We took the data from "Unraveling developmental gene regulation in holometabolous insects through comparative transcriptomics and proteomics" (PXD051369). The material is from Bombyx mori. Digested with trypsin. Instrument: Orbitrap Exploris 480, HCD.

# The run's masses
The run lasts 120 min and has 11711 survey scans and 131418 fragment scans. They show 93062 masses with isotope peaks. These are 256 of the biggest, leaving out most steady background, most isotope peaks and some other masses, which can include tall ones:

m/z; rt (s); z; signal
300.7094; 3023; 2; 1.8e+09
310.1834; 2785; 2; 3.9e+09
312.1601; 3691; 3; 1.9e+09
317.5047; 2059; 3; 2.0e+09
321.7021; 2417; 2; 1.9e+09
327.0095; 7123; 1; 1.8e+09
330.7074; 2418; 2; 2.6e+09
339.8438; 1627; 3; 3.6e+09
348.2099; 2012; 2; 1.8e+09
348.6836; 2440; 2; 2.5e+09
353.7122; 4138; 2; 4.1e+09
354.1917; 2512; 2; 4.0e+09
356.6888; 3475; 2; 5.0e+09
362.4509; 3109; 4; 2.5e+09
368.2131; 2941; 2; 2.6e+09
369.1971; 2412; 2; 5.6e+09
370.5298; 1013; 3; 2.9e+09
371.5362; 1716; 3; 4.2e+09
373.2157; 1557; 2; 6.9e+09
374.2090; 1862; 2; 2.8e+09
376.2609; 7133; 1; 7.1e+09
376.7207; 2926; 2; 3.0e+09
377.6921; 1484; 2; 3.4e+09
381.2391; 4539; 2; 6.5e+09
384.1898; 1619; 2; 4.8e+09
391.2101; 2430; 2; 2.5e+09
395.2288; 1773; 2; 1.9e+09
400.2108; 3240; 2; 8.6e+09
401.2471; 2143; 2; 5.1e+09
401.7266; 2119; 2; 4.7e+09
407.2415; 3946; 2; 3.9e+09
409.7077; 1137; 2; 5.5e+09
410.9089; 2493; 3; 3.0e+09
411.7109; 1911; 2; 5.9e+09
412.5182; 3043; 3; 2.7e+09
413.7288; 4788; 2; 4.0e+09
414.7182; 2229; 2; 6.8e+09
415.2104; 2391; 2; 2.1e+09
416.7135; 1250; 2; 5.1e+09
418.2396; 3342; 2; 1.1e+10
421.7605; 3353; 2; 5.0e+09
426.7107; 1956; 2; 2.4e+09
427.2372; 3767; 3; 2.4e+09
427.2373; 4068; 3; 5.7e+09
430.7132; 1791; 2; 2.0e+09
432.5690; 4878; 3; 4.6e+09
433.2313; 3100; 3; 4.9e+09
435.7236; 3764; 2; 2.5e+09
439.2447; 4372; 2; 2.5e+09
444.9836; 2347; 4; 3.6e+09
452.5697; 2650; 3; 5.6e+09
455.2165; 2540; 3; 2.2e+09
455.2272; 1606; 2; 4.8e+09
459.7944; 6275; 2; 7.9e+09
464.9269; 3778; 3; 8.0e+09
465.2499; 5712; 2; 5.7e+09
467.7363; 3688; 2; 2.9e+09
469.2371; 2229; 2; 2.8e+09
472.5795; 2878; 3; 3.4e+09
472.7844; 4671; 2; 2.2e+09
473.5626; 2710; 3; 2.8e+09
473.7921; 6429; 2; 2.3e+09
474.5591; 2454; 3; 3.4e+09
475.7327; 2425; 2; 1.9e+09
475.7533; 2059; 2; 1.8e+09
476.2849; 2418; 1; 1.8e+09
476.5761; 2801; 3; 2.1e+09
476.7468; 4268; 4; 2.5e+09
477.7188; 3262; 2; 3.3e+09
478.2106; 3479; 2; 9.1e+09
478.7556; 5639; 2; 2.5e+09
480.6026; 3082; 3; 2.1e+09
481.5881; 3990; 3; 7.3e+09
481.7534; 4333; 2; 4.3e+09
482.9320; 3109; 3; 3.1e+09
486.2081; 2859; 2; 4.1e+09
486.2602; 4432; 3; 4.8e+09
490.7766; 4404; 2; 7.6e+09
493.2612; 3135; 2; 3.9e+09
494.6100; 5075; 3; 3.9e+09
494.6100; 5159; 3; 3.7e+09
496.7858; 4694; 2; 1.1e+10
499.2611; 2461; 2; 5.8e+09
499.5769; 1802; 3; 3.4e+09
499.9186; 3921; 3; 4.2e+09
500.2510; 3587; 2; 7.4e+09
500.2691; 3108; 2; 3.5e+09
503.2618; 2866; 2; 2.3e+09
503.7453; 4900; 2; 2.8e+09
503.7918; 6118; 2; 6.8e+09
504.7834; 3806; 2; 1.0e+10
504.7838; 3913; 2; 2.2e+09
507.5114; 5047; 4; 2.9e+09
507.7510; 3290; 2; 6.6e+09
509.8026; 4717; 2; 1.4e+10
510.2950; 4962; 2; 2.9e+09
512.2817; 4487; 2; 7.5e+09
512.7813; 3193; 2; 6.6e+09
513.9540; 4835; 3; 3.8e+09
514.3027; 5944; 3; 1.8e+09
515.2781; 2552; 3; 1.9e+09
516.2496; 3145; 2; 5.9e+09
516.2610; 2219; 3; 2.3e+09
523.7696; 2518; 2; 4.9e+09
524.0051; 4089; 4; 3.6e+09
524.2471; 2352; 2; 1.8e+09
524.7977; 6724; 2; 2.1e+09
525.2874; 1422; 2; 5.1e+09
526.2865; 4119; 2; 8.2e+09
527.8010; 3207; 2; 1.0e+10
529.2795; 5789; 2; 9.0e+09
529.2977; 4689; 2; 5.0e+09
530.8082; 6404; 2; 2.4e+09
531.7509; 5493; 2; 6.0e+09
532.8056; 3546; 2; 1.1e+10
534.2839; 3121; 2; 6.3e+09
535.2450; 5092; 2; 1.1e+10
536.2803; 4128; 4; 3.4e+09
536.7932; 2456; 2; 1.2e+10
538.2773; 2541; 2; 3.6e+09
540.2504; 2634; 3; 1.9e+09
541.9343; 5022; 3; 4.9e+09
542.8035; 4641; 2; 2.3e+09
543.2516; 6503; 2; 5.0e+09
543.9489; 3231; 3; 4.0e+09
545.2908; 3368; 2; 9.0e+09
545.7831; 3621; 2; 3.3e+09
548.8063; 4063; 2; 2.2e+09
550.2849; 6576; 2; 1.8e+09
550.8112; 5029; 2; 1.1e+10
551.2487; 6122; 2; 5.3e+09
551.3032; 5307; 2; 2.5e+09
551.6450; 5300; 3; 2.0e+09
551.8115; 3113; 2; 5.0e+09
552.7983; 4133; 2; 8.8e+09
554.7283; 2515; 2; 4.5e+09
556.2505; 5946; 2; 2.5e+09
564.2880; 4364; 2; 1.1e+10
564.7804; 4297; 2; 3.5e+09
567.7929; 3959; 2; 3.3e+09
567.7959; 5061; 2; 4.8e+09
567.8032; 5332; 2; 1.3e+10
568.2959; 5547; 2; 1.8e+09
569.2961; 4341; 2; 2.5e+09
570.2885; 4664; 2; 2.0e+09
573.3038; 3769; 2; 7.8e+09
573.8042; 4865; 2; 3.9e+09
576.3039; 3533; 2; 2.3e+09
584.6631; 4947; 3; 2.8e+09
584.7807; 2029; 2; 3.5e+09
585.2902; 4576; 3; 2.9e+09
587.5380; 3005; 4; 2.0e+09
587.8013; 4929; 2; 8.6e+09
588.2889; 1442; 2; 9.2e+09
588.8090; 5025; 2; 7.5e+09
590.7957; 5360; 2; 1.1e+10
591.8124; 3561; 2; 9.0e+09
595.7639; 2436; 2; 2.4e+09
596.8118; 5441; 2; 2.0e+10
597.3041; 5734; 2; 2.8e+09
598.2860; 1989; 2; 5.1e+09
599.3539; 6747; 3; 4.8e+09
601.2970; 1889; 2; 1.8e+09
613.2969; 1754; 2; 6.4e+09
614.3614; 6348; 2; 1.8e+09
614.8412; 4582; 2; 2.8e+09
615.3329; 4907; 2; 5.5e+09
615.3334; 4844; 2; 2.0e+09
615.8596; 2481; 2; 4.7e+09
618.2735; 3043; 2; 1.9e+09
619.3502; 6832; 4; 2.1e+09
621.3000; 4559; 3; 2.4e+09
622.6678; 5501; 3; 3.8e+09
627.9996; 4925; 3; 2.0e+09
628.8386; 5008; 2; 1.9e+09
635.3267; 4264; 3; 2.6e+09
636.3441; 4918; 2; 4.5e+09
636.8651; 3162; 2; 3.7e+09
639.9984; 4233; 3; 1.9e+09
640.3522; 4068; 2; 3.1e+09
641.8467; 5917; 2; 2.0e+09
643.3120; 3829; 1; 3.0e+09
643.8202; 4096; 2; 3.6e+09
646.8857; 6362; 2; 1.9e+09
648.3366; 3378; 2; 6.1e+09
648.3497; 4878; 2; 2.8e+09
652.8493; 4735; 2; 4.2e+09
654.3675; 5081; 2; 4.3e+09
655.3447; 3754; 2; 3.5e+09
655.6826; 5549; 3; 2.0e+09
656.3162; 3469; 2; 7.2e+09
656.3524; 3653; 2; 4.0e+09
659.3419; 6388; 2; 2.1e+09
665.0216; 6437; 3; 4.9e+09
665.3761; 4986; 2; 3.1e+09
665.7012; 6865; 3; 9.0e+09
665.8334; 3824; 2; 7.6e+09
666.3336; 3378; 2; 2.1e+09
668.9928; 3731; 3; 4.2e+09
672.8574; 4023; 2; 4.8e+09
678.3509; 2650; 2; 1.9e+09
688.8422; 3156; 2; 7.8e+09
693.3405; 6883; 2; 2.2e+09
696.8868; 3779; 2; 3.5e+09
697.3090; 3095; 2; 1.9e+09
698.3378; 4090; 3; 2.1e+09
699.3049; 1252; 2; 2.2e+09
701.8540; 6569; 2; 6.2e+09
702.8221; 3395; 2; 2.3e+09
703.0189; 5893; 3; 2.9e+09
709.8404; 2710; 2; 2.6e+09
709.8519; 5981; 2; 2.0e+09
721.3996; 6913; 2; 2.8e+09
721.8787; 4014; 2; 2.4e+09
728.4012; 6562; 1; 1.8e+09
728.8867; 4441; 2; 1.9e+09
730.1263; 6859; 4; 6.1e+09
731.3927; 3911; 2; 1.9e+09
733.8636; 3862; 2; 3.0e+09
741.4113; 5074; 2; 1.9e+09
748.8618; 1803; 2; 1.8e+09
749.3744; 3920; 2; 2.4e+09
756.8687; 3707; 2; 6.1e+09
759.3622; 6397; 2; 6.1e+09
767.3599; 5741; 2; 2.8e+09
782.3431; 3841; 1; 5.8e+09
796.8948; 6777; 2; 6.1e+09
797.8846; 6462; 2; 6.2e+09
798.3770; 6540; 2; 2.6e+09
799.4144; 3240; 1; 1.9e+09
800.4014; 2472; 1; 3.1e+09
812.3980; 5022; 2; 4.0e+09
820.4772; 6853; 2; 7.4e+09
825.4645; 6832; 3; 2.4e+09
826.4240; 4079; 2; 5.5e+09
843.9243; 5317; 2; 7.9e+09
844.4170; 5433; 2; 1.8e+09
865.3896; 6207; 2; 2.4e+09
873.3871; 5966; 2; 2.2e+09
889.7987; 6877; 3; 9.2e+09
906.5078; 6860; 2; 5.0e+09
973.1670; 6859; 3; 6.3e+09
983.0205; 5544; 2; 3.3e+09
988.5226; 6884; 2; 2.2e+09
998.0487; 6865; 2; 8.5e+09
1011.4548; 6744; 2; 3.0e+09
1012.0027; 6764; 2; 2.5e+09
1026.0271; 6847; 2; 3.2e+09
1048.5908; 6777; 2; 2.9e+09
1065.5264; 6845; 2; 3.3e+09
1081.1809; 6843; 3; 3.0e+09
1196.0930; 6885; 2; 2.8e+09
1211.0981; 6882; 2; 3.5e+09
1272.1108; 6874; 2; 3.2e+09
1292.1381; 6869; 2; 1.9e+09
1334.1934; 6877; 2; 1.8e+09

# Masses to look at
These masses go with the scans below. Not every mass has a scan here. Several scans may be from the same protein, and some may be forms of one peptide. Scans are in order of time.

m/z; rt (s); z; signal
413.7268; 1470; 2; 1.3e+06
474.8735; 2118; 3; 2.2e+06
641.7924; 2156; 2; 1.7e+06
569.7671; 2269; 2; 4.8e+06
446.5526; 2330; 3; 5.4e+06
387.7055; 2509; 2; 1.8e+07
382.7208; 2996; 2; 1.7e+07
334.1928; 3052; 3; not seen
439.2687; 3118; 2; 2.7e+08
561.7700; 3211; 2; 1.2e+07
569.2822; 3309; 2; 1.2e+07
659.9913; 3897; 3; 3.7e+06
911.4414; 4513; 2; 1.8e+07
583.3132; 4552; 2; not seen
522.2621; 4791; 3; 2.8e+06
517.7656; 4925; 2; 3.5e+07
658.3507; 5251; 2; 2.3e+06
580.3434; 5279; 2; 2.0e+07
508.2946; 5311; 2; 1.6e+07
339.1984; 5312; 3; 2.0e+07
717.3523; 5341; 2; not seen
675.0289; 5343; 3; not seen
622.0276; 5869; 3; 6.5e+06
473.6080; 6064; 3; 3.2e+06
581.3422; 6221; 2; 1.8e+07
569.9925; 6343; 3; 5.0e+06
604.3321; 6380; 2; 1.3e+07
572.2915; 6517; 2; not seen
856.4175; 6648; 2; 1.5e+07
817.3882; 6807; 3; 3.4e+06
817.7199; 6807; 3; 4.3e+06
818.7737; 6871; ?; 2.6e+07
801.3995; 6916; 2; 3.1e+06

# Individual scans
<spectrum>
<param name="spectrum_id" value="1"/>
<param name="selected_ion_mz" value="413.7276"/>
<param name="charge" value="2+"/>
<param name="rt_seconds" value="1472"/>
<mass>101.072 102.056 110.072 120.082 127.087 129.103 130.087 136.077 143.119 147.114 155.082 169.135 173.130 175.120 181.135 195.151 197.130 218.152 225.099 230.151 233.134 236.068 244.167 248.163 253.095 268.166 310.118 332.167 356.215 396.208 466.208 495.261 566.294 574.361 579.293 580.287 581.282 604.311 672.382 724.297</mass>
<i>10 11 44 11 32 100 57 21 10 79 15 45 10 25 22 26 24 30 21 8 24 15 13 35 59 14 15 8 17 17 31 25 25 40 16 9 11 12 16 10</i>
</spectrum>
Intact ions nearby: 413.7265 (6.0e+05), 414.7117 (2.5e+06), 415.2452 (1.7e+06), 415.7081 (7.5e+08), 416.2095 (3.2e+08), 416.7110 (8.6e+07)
Marked peaks: 147.11 y1 +K, 248.16 y2 +T, 574.36 y6, 356.22 y7 2+ +H, 253.10 b2 +DH, 310.12 b3 +G, 466.21 b5 +VG, 579.29 b6 +I, 129.10 y1-H2O, 130.09 y1-NH3, 230.15 y2-H2O, 225.10 a2, 110.07 imm(H)
Interpretation: DHGVGITK (fairly high, 95%)

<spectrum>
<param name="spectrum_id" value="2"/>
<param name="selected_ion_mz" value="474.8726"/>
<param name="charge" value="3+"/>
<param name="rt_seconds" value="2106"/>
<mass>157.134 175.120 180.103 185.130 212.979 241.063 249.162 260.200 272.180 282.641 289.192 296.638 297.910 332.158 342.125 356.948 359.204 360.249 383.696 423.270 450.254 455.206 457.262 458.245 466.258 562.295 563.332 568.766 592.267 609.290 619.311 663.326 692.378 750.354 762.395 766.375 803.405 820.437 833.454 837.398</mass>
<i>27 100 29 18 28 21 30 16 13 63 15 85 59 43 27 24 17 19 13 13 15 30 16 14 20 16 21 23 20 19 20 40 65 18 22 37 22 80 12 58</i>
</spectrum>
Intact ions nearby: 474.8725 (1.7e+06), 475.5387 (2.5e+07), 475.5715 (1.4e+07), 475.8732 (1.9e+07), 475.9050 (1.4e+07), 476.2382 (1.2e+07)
Marked peaks: none made
Interpretation: not identified

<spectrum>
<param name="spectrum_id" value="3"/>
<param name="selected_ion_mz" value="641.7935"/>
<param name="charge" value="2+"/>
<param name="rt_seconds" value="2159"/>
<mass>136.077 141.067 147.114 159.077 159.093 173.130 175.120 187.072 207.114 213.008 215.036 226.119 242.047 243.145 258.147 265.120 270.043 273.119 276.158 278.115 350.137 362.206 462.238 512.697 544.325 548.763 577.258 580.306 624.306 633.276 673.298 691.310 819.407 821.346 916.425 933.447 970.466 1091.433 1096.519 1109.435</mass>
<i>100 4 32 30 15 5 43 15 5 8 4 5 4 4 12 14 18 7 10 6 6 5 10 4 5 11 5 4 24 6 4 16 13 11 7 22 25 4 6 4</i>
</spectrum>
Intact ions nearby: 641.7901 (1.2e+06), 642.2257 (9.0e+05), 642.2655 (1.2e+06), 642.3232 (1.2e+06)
Marked peaks: 147.11 y1 +K, 276.16 y2 +E, 462.24 y3 +W, 577.26 y4 +D, 691.31 y5 +N, 819.41 y6 +K, 933.45 y7 +N, 1096.52 y8 +Y, 548.76 y8 2+, 187.07 b2 +DA, 350.14 b3 +Y, 821.35 b7, 258.15 y2-H2O, 673.30 y5-H2O, 916.43 y7-NH3, 159.08 a2, 633.28 p-NH3 2+, 243.15 internal-NK, 278.12 internal-YN, 136.08 imm(Y), 159.09 imm(W)
Interpretation: DAYNKNDWEK (high, 99%)

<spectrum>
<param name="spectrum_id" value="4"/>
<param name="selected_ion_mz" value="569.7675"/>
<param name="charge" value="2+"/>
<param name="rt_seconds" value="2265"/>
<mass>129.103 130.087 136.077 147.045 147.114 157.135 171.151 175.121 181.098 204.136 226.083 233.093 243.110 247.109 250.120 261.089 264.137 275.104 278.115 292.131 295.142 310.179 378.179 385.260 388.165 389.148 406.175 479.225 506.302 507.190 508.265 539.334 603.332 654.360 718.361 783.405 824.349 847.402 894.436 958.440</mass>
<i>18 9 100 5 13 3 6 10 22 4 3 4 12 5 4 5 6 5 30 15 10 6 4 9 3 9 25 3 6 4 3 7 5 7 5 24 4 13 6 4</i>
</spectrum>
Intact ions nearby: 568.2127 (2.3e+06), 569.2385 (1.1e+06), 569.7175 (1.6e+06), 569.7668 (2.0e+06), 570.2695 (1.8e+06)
Marked peaks: 175.12 y1 +R, 385.26 y3 +PI, 603.33 y5 +AM(ox), 718.36 y6 +D, 847.40 y7 +E, 292.13 b2 +YQ, 539.33 y5-CH4SO, 654.36 y6-CH4SO, 783.41 y7-CH4SO, 958.44 y8-NH3, 479.23 y8-H2O 2+, 275.10 b2-NH3, 264.14 a2, 136.08 imm(Y)
Interpretation: YQEDAM(ox)PIR (high, 99%)

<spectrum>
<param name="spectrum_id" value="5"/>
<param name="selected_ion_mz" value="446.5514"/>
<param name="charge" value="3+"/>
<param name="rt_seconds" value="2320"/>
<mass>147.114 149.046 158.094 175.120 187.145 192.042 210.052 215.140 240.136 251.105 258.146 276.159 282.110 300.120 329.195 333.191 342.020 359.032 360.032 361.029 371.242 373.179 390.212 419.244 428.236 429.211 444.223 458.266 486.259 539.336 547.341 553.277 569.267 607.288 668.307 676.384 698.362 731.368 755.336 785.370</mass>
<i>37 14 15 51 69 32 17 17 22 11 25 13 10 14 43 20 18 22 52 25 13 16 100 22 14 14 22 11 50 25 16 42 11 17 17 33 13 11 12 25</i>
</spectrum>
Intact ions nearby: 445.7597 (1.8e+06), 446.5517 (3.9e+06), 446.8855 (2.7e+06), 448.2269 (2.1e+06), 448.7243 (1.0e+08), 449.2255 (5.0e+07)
Marked peaks: 175.12 y1 +R, 333.19 y3 +GT, 390.21 y4 +G, 553.28 y5 +Y, 668.31 y6 +D, 755.34 y7 +S, 258.15 b2 +KE, 373.18 b3 +D, 486.26 b4 +L, 785.37 b7 +PSD, 158.09 y1-NH3, 240.14 b2-H2O, 458.27 a4, 282.11 internal-PSD-H2O, 300.12 internal-PSD
Interpretation: KEDLPSDYGGTR (high, 99%)

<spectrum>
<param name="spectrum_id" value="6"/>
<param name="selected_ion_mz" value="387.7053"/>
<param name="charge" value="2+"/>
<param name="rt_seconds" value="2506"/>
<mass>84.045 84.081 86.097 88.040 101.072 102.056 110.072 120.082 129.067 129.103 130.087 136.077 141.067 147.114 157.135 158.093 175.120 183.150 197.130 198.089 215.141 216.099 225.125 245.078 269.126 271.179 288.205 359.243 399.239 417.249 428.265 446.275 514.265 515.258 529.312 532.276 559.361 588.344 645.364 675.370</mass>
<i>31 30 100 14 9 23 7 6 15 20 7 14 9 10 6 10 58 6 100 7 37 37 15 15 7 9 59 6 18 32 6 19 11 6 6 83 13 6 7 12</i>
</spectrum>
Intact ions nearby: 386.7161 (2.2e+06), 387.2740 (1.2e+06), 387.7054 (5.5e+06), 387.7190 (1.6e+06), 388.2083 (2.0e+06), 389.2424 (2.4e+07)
Marked peaks: none made
Interpretation: none found

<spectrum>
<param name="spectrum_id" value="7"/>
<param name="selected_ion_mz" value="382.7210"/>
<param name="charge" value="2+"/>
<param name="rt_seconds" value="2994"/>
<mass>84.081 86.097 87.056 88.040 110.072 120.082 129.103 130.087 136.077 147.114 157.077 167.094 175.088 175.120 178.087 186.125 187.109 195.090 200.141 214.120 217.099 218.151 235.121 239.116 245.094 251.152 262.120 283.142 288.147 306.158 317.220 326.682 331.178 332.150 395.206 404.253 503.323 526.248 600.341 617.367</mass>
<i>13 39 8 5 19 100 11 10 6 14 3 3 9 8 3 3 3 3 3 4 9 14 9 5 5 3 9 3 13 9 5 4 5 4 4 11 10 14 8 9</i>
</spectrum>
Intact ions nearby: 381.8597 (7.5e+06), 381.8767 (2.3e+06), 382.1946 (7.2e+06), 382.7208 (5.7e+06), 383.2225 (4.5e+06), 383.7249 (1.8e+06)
Marked peaks: 147.11 y1 +K, 218.15 y2 +A, 317.22 y3 +V, 404.25 y4 +S, 503.32 y5 +V, 617.37 y6 +N, 262.12 b2 +FN, 129.10 y1-H2O, 130.09 y1-NH3, 200.14 y2-H2O, 600.34 y6-NH3, 245.09 b2-NH3, 186.13 internal-NV-CO, 187.11 internal-VS, 214.12 internal-NV, 84.08 imm(K-NH3), 87.06 imm(N), 120.08 imm(F)
Interpretation: FNVSVAK (high, 99%)

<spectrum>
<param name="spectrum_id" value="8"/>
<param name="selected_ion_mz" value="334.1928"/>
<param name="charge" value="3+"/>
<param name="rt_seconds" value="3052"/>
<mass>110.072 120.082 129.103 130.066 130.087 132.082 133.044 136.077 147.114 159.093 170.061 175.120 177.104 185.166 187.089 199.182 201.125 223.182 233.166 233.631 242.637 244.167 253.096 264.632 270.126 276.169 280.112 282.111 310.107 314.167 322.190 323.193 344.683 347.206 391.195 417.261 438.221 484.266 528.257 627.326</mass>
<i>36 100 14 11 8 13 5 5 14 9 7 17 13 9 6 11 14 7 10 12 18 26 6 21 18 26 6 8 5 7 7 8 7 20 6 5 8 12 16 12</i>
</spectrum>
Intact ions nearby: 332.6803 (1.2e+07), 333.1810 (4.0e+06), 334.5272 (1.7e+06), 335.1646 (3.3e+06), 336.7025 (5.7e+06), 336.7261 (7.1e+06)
Marked peaks: 175.12 y1 +R, 276.17 y2 +T, 391.20 y3 +D, 528.26 y4 +H, 264.63 y4 2+, 627.33 y5 +V, 314.17 y5 2+, 233.17 a2, 253.10 internal-HD, 110.07 imm(H), 120.08 imm(F)
Interpretation: FIIVHDTR (high, 99%)

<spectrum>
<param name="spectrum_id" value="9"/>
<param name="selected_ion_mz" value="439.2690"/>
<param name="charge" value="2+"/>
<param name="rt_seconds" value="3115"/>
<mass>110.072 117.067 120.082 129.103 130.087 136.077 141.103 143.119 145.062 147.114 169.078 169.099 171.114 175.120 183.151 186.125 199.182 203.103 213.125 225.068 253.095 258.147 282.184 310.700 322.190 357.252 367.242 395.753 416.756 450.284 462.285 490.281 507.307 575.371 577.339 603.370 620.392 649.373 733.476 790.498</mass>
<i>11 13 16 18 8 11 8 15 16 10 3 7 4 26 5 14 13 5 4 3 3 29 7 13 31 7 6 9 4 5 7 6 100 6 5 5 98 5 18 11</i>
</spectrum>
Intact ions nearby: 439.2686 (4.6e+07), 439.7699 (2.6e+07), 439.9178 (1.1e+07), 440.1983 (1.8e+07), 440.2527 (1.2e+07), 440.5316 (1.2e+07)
Marked peaks: none made
Interpretation: unassigned

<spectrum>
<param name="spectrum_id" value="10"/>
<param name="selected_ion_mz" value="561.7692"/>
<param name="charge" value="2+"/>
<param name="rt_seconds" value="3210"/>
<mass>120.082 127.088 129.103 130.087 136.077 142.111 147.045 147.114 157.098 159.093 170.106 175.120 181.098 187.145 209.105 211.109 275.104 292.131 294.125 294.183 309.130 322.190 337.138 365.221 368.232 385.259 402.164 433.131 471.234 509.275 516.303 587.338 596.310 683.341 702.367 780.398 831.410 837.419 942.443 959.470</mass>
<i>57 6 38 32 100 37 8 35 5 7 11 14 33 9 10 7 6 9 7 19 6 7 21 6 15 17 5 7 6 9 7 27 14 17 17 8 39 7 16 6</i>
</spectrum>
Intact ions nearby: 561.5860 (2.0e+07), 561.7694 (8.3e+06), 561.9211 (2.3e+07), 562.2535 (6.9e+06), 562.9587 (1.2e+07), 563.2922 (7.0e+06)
Relative to scan 4, this peptide measures about 16.00 Da lighter. The peaks in common include that scan's b2, y1 and y3. Shifted by that mass: that scan's y5 to 587.34, y6 to 702.37, y7 to 831.41.
Marked peaks: 175.12 y1 +R, 385.26 y3 +PI, 516.30 y4 +M, 587.34 y5 +A, 702.37 y6 +D, 831.41 y7 +E, 959.47 y8 +Q, 292.13 b2 +YQ, 368.23 y3-NH3, 942.44 y8-NH3, 471.23 y8-H2O 2+, 275.10 b2-NH3, 136.08 imm(Y)
Interpretation: YQEDAMPIR (high, 99%)

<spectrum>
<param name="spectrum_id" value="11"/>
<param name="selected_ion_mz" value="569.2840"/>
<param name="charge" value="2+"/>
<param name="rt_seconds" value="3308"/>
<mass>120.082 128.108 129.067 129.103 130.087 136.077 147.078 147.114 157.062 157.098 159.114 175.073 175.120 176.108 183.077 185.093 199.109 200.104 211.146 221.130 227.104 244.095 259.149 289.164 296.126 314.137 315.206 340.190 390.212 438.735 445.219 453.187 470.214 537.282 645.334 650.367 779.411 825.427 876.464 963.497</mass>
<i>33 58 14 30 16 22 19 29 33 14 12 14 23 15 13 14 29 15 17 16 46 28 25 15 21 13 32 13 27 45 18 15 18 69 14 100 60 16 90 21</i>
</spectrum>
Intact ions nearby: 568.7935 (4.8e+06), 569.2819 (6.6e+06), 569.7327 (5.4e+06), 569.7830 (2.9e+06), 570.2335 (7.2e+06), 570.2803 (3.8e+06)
Marked peaks: 175.12 y1 +R, 289.16 y2 +N, 390.21 y3 +T, 537.28 y4 +F, 650.37 y5 +L, 779.41 y6 +E, 876.46 y7 +P, 438.74 y7 2+, 963.50 y8 +S, 175.07 b2 +SS, 157.06 b2-H2O, 244.10 b3-H2O, 147.08 a2, 157.10 internal-SP-CO, 185.09 internal-SP, 199.11 internal-PE-CO, 227.10 internal-PE, 296.13 internal-SPE-H2O, 314.14 internal-SPE, 340.19 internal-PEL, 120.08 imm(F)
Interpretation: SSSPELFTNR (high, 99%)

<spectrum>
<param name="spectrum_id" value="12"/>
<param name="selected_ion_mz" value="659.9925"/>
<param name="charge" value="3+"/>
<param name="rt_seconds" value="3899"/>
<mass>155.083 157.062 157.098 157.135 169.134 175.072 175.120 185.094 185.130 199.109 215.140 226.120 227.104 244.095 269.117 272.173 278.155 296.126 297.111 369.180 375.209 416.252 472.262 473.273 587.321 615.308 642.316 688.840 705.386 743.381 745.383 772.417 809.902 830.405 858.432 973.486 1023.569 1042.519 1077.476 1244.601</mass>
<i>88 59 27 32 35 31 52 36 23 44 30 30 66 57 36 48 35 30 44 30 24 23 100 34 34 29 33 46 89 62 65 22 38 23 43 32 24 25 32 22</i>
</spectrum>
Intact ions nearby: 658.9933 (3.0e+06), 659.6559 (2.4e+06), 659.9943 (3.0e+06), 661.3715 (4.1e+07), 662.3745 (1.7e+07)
Marked peaks: 278.16 y2 +MK, 375.21 y3 +P, 472.26 y4 +P, 743.38 y7 +PSS, 615.31 y11 2+, 688.84 y12 2+ +F, 745.38 y13 2+ +L, 809.90 y14 2+ +E, 858.43 y15 2+ +P, 175.07 b2 +SS, 157.06 b2-H2O, 244.10 b3-H2O, 369.18 internal-PSSP
Interpretation: SSSPELFTNRDPSSPPMK as its M+1 isotope (high, 99%)

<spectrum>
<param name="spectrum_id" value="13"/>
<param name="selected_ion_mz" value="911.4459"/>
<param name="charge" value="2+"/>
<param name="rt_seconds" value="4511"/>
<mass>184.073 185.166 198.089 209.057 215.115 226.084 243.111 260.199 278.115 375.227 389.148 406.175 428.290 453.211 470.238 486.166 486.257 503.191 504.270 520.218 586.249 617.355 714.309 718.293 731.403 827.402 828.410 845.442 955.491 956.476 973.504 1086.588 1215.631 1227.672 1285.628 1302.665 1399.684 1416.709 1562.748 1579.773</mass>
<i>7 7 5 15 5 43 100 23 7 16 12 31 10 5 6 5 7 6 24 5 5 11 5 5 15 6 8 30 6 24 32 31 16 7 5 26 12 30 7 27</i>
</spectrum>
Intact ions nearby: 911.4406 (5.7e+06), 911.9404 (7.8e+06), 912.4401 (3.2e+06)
Marked peaks: 260.20 y2 +LK, 375.23 y3 +D, 504.27 y4 +E, 617.36 y5 +I, 731.40 y6 +N, 845.44 y7 +N, 973.50 y8 +Q, 1086.59 y9 +I, 1215.63 y10 +E, 1302.67 y11 +S, 1416.71 y12 +N, 1579.77 y13 +Y, 243.11 b2 +NQ, 406.18 b3 +Y, 520.22 b4 +N, 486.26 y4-H2O, 828.41 y7-NH3, 955.49 y8-H2O, 956.48 y8-NH3, 1285.63 y11-NH3, 1399.68 y12-NH3, 1562.75 y13-NH3, 226.08 b2-NH3, 389.15 b3-NH3, 503.19 b4-NH3, 215.12 a2, 278.12 internal-YN, 470.24 internal-IQNN
Interpretation: NQYNSEIQNNIEDLK (fairly high, 90%)

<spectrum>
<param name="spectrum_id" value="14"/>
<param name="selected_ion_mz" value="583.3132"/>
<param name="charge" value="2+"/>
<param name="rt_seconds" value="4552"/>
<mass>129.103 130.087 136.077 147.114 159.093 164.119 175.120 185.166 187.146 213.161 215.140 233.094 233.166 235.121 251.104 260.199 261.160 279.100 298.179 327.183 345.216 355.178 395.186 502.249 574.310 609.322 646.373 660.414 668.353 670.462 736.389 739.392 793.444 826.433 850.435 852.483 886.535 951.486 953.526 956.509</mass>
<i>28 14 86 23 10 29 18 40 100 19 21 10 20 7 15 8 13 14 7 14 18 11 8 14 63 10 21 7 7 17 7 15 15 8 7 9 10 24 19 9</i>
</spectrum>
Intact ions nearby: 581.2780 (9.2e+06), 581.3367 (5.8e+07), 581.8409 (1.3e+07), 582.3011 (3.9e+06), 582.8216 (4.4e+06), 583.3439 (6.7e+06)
Marked peaks: 147.11 y1 +K, 260.20 y2 +I, 736.39 y6, 850.44 y7 +N, 951.49 y8 +T, 215.14 b2 +TI, 129.10 y1-H2O, 130.09 y1-NH3, 298.18 b3-H2O, 187.15 a2, 574.31 p-H2O 2+
Interpretation: TITNFEEAIK (high, 99%)

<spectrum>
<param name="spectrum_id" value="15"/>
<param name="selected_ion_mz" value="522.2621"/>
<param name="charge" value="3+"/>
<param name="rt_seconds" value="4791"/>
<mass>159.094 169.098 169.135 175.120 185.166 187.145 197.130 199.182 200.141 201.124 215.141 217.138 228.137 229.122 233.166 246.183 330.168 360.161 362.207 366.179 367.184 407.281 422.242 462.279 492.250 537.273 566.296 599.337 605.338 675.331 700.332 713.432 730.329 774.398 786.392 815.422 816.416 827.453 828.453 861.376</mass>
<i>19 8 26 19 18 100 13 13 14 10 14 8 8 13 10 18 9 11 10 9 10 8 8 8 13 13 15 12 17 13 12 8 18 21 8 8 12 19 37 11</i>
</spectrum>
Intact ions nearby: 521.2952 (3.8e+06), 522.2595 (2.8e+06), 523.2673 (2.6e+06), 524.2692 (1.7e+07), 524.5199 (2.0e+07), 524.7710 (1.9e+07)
Marked peaks: 246.18 y2 +VK, 492.25 y4 +MD, 605.34 y5 +I, 730.33 b6, 861.38 b7 +M, 537.27 b9 2+ +VI
Interpretation: KLEEDDMVIMDVK (fairly high, 85%); something unlisted (very low, 15%)

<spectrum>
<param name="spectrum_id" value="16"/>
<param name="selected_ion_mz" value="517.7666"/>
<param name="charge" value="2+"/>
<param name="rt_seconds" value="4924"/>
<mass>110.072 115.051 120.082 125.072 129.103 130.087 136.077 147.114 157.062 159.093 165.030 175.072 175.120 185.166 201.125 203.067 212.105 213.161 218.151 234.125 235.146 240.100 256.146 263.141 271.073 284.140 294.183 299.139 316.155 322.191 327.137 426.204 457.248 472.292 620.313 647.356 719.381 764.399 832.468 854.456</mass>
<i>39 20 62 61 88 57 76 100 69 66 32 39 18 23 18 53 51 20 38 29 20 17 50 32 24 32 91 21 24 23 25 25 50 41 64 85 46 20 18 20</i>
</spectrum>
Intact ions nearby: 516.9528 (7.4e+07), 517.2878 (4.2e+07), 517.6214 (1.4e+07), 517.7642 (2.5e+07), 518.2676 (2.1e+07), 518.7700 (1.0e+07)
Marked peaks: 147.11 y1 +K, 294.18 y2 +F, 457.25 y3 +Y, 620.31 y4 +Y, 719.38 y5 +V, 832.47 y6 +I, 203.07 b2 +SD, 316.16 b3 +I, 129.10 y1-H2O, 130.09 y1-NH3, 175.07 a2, 185.17 internal-IV-CO, 213.16 internal-IV, 235.15 internal-VY-CO, 263.14 internal-VY, 299.14 internal-YY-CO, 327.14 internal-YY, 426.20 internal-VYY, 120.08 imm(F), 136.08 imm(Y)
Interpretation: SDIVYYFK (high, 99%)

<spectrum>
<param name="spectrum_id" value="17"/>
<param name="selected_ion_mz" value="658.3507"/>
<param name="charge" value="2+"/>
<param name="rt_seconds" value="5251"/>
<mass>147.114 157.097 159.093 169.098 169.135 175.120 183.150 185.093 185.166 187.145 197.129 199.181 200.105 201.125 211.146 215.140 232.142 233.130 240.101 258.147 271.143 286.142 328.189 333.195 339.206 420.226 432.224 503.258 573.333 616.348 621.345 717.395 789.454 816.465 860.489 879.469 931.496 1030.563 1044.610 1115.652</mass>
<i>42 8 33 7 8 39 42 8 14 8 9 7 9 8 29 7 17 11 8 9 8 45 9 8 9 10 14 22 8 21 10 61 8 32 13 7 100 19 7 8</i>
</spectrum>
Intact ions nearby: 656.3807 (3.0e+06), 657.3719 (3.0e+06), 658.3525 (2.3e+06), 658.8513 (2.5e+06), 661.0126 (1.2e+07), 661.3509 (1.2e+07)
Marked peaks: 175.12 y1 +R, 232.14 y2 +G, 432.22 y4 +AE, 503.26 y5 +A, 616.35 y6 +L, 717.40 y7 +T, 816.47 y8 +V, 931.50 y9 +D, 1030.56 y10 +V, 286.14 b3 +GDL, 258.15 a3, 187.15 internal-TL-CO, 197.13 internal-TL-H2O, 201.13 internal-VT, 215.14 internal-TL, 328.19 internal-DLV
Interpretation: GDLVDVTLAAEGR (high, 99%)

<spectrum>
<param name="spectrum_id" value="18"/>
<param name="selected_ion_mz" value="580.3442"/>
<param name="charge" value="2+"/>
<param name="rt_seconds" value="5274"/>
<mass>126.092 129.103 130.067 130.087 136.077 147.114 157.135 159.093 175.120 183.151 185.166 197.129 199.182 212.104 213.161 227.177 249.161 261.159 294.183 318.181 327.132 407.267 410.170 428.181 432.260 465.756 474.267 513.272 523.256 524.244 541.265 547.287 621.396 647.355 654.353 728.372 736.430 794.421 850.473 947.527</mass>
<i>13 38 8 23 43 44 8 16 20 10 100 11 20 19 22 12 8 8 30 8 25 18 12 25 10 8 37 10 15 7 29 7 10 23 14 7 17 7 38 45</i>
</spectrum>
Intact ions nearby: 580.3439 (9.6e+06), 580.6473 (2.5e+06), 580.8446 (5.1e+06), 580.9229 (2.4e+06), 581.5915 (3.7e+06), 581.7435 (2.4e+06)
Marked peaks: 147.11 y1 +K, 294.18 y2 +F, 407.27 y3 +I, 621.40 y5 +TI, 736.43 y6 +D, 850.47 y7 +N, 947.53 y8 +P, 474.27 y8 2+, 213.16 b2 +IV, 129.10 y1-H2O, 130.09 y1-NH3, 465.76 y8-NH3 2+, 185.17 a2, 197.13 internal-VP, 199.18 internal-II-CO, 212.10 internal-PN, 227.18 internal-II, 261.16 internal-IF, 327.13 internal-PND, 428.18 internal-PNDT, 541.27 internal-PNDTI, 654.35 internal-PNDTII
Interpretation: IVPNDTIIFK (high, 99%)

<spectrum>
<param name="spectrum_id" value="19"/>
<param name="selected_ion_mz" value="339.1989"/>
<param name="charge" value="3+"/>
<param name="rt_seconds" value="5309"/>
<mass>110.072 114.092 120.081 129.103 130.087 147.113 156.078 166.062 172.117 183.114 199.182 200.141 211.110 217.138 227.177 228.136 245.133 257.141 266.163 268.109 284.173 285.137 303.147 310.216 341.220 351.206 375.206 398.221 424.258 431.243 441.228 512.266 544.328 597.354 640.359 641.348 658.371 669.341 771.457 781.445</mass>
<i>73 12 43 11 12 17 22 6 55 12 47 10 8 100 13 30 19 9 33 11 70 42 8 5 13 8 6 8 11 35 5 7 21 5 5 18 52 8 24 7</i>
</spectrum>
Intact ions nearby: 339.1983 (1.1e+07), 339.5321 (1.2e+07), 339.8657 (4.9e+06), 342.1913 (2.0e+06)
Marked peaks: 147.11 y1 +K, 284.17 y2 +H, 431.24 y3 +F, 544.33 y4 +L, 658.37 y5 +N, 771.46 y6 +L, 245.13 b2 +MI, 129.10 y1-H2O, 130.09 y1-NH3, 266.16 y2-H2O, 641.35 y5-NH3, 217.14 a2, 199.18 internal-IL-CO, 200.14 internal-LN-CO, 227.18 internal-IL, 228.14 internal-LN, 257.14 internal-FH-CO, 285.14 internal-FH, 341.22 internal-ILN, 375.21 internal-NLF, 398.22 internal-LFH, 512.27 internal-NLFH, 110.07 imm(H), 120.08 imm(F)
Interpretation: MILNLFHK (high, 99%)

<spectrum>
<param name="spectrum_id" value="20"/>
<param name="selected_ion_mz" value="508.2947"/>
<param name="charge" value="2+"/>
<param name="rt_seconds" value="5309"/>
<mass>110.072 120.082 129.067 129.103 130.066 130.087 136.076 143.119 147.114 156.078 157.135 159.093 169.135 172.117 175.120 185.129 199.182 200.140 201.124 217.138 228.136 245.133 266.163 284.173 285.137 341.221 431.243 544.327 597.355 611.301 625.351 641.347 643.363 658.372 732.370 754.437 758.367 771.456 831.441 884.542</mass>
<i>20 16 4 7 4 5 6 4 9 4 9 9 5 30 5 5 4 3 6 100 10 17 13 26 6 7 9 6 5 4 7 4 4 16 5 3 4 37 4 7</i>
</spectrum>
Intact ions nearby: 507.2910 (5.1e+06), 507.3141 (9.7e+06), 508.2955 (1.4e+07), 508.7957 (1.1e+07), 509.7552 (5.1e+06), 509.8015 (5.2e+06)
The same neutral mass as scan 19, in a different charge state and at about the same time. Shared peaks include that scan's b2, y1, y2, y3, y4, y5 and y6.
Marked peaks: 147.11 y1 +K, 284.17 y2 +H, 431.24 y3 +F, 544.33 y4 +L, 658.37 y5 +N, 771.46 y6 +L, 884.54 y7 +I, 245.13 b2 +MI, 129.10 y1-H2O, 130.09 y1-NH3, 266.16 y2-H2O, 641.35 y5-NH3, 217.14 a2, 200.14 internal-LN-CO, 228.14 internal-LN, 285.14 internal-FH, 341.22 internal-ILN, 110.07 imm(H), 120.08 imm(F)
Interpretation: MILNLFHK (high, 99%)

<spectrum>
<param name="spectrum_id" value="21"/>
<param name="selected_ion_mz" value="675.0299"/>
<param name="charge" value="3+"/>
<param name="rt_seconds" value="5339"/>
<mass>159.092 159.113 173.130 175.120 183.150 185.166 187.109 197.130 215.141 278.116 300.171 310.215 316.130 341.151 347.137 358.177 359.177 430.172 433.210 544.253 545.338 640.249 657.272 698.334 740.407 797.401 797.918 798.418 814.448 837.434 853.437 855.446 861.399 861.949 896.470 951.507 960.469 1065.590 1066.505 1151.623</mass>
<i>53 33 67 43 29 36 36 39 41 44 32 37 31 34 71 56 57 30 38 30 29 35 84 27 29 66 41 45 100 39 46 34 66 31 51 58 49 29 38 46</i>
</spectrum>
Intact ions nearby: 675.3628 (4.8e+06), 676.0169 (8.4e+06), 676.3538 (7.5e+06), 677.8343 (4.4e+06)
Marked peaks: none made
Interpretation: not identified

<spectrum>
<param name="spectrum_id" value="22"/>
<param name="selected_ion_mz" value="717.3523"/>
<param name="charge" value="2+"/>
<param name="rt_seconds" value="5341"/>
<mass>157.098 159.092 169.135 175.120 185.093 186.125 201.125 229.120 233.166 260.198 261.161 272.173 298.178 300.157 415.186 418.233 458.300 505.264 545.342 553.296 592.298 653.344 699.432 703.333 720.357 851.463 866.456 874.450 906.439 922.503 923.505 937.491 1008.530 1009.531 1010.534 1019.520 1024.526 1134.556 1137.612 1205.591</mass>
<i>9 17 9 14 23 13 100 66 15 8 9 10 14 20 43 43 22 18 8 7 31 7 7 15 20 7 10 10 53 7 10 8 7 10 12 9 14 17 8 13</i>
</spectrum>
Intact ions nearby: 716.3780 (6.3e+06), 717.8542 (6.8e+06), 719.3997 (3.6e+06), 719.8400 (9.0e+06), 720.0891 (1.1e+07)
Marked peaks: 418.23 y4, 505.26 y5 +S, 592.30 y6 +S, 720.36 y7 +Q, 906.44 y8 +W, 1019.52 y9 +I, 1134.56 y10 +D, 1205.59 y11 +A, 229.12 b2 +DL, 300.16 b3 +A, 415.19 b4 +D, 703.33 y7-NH3, 201.13 a2, 157.10 internal-SP-CO, 185.09 internal-SP, 159.09 imm(W)
Interpretation: DLADIWQSSPSSK (high, 99%)

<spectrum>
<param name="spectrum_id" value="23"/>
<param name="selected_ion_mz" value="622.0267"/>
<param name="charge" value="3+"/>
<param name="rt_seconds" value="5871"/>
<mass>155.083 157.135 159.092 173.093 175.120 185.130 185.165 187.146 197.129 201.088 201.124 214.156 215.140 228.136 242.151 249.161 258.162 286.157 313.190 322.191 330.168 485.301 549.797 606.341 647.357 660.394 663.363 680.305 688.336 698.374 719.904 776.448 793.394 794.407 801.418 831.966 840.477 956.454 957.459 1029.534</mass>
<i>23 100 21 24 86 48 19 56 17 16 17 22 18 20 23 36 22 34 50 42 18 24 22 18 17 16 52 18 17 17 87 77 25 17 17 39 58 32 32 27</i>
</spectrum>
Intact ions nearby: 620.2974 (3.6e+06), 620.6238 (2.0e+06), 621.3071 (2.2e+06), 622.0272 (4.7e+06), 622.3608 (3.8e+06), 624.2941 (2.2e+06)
Marked peaks: 175.12 y1 +R, 485.30 y4 +PGR, 549.80 y9 2+, 606.34 y10 2+ +L, 663.36 y11 2+ +N, 719.90 y12 2+ +L, 776.45 y13 2+ +I, 840.48 y14 2+ +Q, 185.13 b2 +AL, 313.19 b3 +Q, 831.97 y14-NH3 2+, 157.14 a2, 155.08 internal-PG, 214.16 internal-LQ-CO, 228.14 internal-LN, 242.15 internal-LQ, 322.19 internal-LAH
Interpretation: ALQILNLAHYEIPGRR (high, 99%)

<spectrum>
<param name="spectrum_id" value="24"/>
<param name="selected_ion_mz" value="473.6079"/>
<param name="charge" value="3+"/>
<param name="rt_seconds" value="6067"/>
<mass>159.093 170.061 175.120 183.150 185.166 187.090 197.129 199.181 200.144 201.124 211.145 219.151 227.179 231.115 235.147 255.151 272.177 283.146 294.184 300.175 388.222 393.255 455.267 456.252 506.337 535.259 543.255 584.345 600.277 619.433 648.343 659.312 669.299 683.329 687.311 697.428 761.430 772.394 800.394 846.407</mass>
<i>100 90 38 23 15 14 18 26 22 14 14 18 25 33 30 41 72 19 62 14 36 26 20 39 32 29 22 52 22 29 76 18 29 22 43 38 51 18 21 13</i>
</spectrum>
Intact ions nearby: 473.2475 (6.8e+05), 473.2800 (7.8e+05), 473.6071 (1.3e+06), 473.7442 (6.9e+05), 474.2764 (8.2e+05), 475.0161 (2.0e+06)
Marked peaks: 294.18 y2 +FK, 393.26 y3 +V, 197.13 y3 2+, 506.34 y4 +L, 543.26 b5, 600.28 b6 +G, 687.31 b7 +S, 800.39 b8 +L, 669.30 b7-H2O, 659.31 a7
Interpretation: GRDVDGSLLLVFK (high, 99%)

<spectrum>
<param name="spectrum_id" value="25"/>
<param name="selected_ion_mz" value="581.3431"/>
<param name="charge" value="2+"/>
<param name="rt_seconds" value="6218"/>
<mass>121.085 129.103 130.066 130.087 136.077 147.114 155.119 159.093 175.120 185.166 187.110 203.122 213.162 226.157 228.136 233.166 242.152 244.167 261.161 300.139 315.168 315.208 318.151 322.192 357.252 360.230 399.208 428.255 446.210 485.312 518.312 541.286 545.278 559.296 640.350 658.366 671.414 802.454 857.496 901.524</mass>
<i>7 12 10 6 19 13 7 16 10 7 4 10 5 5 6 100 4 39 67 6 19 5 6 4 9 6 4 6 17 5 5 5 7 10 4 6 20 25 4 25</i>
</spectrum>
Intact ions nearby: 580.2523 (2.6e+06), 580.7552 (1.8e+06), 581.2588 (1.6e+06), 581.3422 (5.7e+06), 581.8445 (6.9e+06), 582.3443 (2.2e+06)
Marked peaks: 147.11 y1 +K, 244.17 y2 +P, 357.25 y3 +I, 485.31 y4 +Q, 671.41 y6 +SV, 802.45 y7 +M, 901.52 y8 +V, 261.16 b2 +FL, 360.23 b3 +V, 129.10 y1-H2O, 130.09 y1-NH3, 226.16 y2-H2O, 233.17 a2, 185.17 internal-LV-CO, 187.11 internal-SV, 213.16 internal-LV, 228.14 internal-VQ, 242.15 internal-QI, 300.14 internal-VMS-H2O, 315.17 internal-SVQ, 318.15 internal-VMS, 428.26 internal-SVQI, 446.21 internal-MSVQ
Interpretation: FLVMSVQIPK (high, 99%)

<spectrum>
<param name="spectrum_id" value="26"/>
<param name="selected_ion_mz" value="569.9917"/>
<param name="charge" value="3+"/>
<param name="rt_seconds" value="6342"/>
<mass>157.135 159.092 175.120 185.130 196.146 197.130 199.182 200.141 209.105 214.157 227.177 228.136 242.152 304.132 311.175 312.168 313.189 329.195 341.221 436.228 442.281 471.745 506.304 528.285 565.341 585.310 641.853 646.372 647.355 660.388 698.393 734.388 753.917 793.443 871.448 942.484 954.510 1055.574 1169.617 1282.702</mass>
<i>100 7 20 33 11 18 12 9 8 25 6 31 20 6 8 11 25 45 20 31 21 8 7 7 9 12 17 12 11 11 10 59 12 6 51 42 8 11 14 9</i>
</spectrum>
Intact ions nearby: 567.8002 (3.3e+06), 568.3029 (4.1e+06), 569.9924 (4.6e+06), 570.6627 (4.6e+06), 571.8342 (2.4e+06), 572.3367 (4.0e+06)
Relative to scan 23, the neutral mass is about 156.11 Da lighter. Shared peaks include scan 23's b2, b3 and y1. Shifted by that mass, divided by the ion's charge: that scan's y4 to 329.20 (y3 here), y9 2+ to 471.75 (y8 2+ here), y10 2+ to 528.29 (y9 2+ here), y11 2+ to 585.31 (y10 2+ here), y12 2+ to 641.85 (y11 2+ here).
Marked peaks: 175.12 y1 +R, 329.20 y3 +PG, 442.28 y4 +I, 734.39 y6 +YE, 871.45 y7 +H, 436.23 y7 2+, 942.48 y8 +A, 471.75 y8 2+, 1055.57 y9 +L, 528.29 y9 2+, 1169.62 y10 +N, 585.31 y10 2+, 1282.70 y11 +L, 641.85 y11 2+, 698.39 y12 2+ +I, 185.13 b2 +AL, 313.19 b3 +Q, 312.17 y3-NH3, 753.92 y13-NH3 2+, 157.14 a2, 199.18 internal-IL-CO, 200.14 internal-LN-CO, 209.11 internal-AH, 214.16 internal-LQ-CO, 227.18 internal-IL, 228.14 internal-LN, 242.15 internal-LQ, 341.22 internal-ILN
Interpretation: ALQILNLAHYEIPGR (high, 99%)

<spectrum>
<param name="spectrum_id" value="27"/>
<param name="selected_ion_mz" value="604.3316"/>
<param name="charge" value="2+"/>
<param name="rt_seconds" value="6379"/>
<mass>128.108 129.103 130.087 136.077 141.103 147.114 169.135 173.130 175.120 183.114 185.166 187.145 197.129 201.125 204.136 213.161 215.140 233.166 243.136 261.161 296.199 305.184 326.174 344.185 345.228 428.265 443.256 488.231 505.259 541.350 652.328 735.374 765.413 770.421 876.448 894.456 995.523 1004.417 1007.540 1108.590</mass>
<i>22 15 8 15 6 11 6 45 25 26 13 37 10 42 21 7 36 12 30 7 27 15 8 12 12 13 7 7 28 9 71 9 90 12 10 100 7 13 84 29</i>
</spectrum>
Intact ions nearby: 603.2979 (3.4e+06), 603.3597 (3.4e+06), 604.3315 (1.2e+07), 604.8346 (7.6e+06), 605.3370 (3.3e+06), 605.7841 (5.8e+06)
Marked peaks: 175.12 y1 +R, 345.23 y3 +GI, 505.26 y4 +C(cam), 652.33 y5 +F, 765.41 y6 +L, 894.46 y7 +E, 1007.54 y8 +L, 1108.59 y9 +T, 201.13 b2 +VT, 443.26 b4 +LE, 488.23 y4-NH3, 876.45 y7-H2O, 183.11 b2-H2O, 296.20 b3-H2O, 173.13 a2, 187.15 internal-TL-CO, 197.13 internal-TL-H2O, 215.14 internal-TL, 233.17 internal-LF-CO, 243.14 internal-LE, 261.16 internal-LF, 326.17 internal-TLE-H2O, 344.19 internal-TLE
Interpretation: VTLELFC(cam)GIR (high, 99%)

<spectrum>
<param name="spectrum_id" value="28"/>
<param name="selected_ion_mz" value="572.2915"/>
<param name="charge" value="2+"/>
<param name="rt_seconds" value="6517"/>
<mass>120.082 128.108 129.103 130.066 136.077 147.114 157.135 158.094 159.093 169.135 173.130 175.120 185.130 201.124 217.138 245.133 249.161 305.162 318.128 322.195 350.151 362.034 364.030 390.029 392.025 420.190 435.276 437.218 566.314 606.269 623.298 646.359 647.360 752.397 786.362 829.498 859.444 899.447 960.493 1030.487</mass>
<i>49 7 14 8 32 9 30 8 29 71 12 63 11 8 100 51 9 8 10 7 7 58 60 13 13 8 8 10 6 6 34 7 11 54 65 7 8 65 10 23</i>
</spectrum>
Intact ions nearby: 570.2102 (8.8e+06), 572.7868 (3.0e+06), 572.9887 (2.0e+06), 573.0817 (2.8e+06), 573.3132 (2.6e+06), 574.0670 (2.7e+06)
Marked peaks: 175.12 y1 +R, 437.22 y3 +FD, 623.30 y4 +W, 786.36 y5 +Y, 899.45 y6 +I, 1030.49 y7 +M, 245.13 b2 +IM, 158.09 y1-NH3, 420.19 y3-NH3, 606.27 y4-NH3, 217.14 a2, 350.15 internal-YW, 120.08 imm(F), 136.08 imm(Y), 159.09 imm(W)
Interpretation: IMIYWFDR (high, 99%)

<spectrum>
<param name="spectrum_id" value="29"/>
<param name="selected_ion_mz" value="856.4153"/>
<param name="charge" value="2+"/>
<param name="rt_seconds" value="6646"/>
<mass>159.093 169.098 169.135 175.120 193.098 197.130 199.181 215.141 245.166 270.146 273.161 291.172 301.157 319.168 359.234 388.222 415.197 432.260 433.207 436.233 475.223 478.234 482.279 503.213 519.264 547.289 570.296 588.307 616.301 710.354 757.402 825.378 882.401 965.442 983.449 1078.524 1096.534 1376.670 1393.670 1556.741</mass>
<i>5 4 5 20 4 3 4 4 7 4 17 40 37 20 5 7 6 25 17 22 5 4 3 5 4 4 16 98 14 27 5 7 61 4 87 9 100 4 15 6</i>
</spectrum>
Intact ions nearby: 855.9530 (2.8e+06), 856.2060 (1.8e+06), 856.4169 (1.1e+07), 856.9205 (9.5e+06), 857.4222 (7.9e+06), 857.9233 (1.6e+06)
Marked peaks: none made
Interpretation: unidentified

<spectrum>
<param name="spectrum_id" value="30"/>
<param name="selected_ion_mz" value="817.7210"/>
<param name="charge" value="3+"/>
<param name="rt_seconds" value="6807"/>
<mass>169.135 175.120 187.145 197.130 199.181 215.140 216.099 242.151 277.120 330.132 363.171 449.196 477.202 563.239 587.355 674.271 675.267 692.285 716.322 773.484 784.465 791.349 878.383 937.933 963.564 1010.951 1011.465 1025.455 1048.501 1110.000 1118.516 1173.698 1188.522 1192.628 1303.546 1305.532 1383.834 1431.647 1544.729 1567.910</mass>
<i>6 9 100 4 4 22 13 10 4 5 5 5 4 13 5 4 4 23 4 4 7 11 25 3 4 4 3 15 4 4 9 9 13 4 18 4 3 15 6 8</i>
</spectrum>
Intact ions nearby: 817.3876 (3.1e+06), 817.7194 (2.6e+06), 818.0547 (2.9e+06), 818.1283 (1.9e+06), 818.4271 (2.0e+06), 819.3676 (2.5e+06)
Marked peaks: 175.12 y1 +R, 449.20 y3 +NC(cam), 563.24 y4 +N, 692.29 y5 +E, 791.35 y6 +V, 878.38 y7 +S, 1025.46 y8 +F, 1188.52 y9 +Y, 1303.55 y10 +D, 1431.65 y11 +K, 716.32 y11 2+, 1544.73 y12 +I, 1010.95 y16 2+, 1118.52 y18 2+ +TN, 215.14 b2 +TI, 674.27 y5-H2O, 675.27 y5-NH3, 1110.00 y18-NH3 2+, 197.13 b2-H2O, 187.15 a2, 216.10 internal-TN, 277.12 internal-FE, 330.13 internal-EEA, 363.17 internal-TNF, 477.20 internal-FEEA
Interpretation: TITNFEEAIKDYFSVENNC(cam)R as its M+1 isotope (high, 99%)

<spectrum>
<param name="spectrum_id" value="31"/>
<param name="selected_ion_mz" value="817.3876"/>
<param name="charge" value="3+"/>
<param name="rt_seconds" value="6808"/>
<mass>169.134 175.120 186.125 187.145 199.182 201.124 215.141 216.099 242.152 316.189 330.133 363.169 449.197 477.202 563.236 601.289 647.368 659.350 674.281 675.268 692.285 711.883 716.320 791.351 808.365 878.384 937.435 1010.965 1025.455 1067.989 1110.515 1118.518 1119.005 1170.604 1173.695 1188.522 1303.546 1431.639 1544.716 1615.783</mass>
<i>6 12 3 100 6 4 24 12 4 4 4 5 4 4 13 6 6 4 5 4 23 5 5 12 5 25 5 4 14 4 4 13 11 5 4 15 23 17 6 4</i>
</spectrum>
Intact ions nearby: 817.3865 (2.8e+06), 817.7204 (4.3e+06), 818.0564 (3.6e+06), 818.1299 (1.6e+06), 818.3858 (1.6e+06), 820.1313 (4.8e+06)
Against scan 14, this peptide measures about 1284.53 Da heavier. Shared peaks include that scan's b2. Moved by the same mass: scan 14's y1 to 1431.64 (y11 here), y2 to 1544.72 (y12 here).
Marked peaks: 175.12 y1 +R, 449.20 y3 +NC(cam), 563.24 y4 +N, 692.29 y5 +E, 791.35 y6 +V, 878.38 y7 +S, 1025.46 y8 +F, 1188.52 y9 +Y, 1303.55 y10 +D, 1431.64 y11 +K, 716.32 y11 2+, 1544.72 y12 +I, 1615.78 y13 +A, 937.44 y15 2+ +EE, 1010.97 y16 2+ +F, 1067.99 y17 2+ +N, 1118.52 y18 2+ +T, 215.14 b2 +TI, 316.19 b3 +T, 674.28 y5-H2O, 187.15 a2, 216.10 internal-TN, 330.13 internal-EEA, 363.17 internal-TNF, 477.20 internal-FEEA
Interpretation: TITNFEEAIKDYFSVENNC(cam)R (high, 99%)

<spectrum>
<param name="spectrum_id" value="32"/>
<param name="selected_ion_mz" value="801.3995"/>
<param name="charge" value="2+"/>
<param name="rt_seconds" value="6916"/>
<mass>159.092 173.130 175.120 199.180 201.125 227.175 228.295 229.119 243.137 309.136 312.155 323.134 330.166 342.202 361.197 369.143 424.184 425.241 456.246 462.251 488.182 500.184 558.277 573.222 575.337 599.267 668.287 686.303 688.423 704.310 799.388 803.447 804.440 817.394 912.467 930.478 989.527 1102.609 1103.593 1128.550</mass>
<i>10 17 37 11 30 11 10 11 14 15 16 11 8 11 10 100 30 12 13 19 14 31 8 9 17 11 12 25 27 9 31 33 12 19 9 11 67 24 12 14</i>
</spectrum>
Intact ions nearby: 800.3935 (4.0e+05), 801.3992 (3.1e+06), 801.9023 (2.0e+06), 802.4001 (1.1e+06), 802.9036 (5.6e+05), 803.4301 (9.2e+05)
Marked peaks: 175.12 y1 +R, 361.20 y2 +W, 462.25 y3 +T, 575.34 y4 +L, 688.42 y5 +I, 803.45 y6 +D, 989.53 y7 +W, 1102.61 y8 +L, 369.14 b4, 500.18 b5 +M, 199.18 internal-IL-CO, 201.13 internal-DI-CO, 227.18 internal-IL, 229.12 internal-DI, 342.20 internal-DIL, 159.09 imm(W)
Interpretation: (pyro)-QAADMLWDILTWR (high, 99%)

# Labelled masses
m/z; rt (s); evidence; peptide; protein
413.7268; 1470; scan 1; DHGVGITK; EF-hand domain-containing protein (A0A8R2R1N1)
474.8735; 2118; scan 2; no label; -
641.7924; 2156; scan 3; DAYNKNDWEK; Leprecan-like alpha-helical domain-containing protein (A0A8R2DP18)
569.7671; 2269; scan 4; YQEDAM(ox)PIR; CRAL-TRIO domain-containing protein (A0A8R2AJK6)
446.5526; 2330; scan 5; KEDLPSDYGGTR; CRAL-TRIO domain-containing protein (A0A8R2AJK6)
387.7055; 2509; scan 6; no label; -
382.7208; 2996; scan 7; FNVSVAK; CRAL-TRIO domain-containing protein (A0A8R2AJK6)
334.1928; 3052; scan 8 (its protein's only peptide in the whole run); FIIVHDTR; Trafficking protein particle complex subunit 2 (A0A8R2GAI1) (rests on one peptide)
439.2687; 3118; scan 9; no label; -
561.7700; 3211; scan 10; YQEDAMPIR; CRAL-TRIO domain-containing protein (A0A8R2AJK6)
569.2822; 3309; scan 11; SSSPELFTNR; CRAL-TRIO domain-containing protein (A0A8R2AJK6)
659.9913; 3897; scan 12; SSSPELFTNRDPSSPPMK as its M+1 isotope; CRAL-TRIO domain-containing protein (A0A8R2AJK6)
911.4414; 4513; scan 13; NQYNSEIQNNIEDLK; Leprecan-like alpha-helical domain-containing protein (A0A8R2DP18)
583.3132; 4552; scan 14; TITNFEEAIK; Leprecan-like alpha-helical domain-containing protein (A0A8R2DP18)
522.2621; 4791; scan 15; KLEEDDMVIMDVK; CRAL-TRIO domain-containing protein (A0A8R2AJK6)
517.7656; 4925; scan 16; SDIVYYFK; Leprecan-like alpha-helical domain-containing protein (A0A8R2DP18)
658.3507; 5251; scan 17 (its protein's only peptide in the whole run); GDLVDVTLAAEGR; Modifier of mdg4 (A0A8R2QVR3) (rests on one peptide)
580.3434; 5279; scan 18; IVPNDTIIFK; Motile sperm domain-containing protein 2 (A0A8R2DL51)
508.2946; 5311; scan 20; MILNLFHK; Leprecan-like alpha-helical domain-containing protein (A0A8R2DP18)
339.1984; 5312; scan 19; MILNLFHK; Leprecan-like alpha-helical domain-containing protein (A0A8R2DP18)
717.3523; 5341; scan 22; DLADIWQSSPSSK; Motile sperm domain-containing protein 2 (A0A8R2DL51)
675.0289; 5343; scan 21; no label; -
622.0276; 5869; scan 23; ALQILNLAHYEIPGRR; CRAL-TRIO domain-containing protein (A0A8R2AJK6)
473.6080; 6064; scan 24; GRDVDGSLLLVFK; Motile sperm domain-containing protein 2 (A0A8R2DL51)
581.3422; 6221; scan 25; FLVMSVQIPK; Motile sperm domain-containing protein 2 (A0A8R2DL51)
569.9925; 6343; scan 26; ALQILNLAHYEIPGR; CRAL-TRIO domain-containing protein (A0A8R2AJK6)
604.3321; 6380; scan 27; VTLELFC(cam)GIR; CRAL-TRIO domain-containing protein (A0A8R2AJK6)
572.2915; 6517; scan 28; IMIYWFDR; Motile sperm domain-containing protein 2 (A0A8R2DL51)
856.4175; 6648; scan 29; no label; -
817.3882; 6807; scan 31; TITNFEEAIKDYFSVENNC(cam)R; Leprecan-like alpha-helical domain-containing protein (A0A8R2DP18)
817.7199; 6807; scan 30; TITNFEEAIKDYFSVENNC(cam)R as its M+1 isotope; Leprecan-like alpha-helical domain-containing protein (A0A8R2DP18)
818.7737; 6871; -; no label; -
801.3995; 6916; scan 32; (pyro)-QAADMLWDILTWR; Motile sperm domain-containing protein 2 (A0A8R2DL51)

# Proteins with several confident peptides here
- Scans 3, 13, 14, 16, 19, 20, 30 and 31: 6 peptides of Leprecan-like alpha-helical domain-containing protein (A0A8R2DP18). These scans cover residues 74-88, 197-226, 332-339 and 346-353 of its 366 residues.
- Scans 4, 5, 7, 10, 11, 12, 15, 23, 26 and 27: 9 peptides of CRAL-TRIO domain-containing protein (A0A8R2AJK6). These scans cover residues 50-77, 79-94, 131-143, 153-159, 164-172 and 220-231 of its 283 residues.
- Scans 18, 22, 24, 25, 28 and 32: 6 peptides of Motile sperm domain-containing protein 2 (A0A8R2DL51). These scans cover residues 49-61, 88-100, 117-124, 262-271, 338-347 and 354-366 of its 453 residues.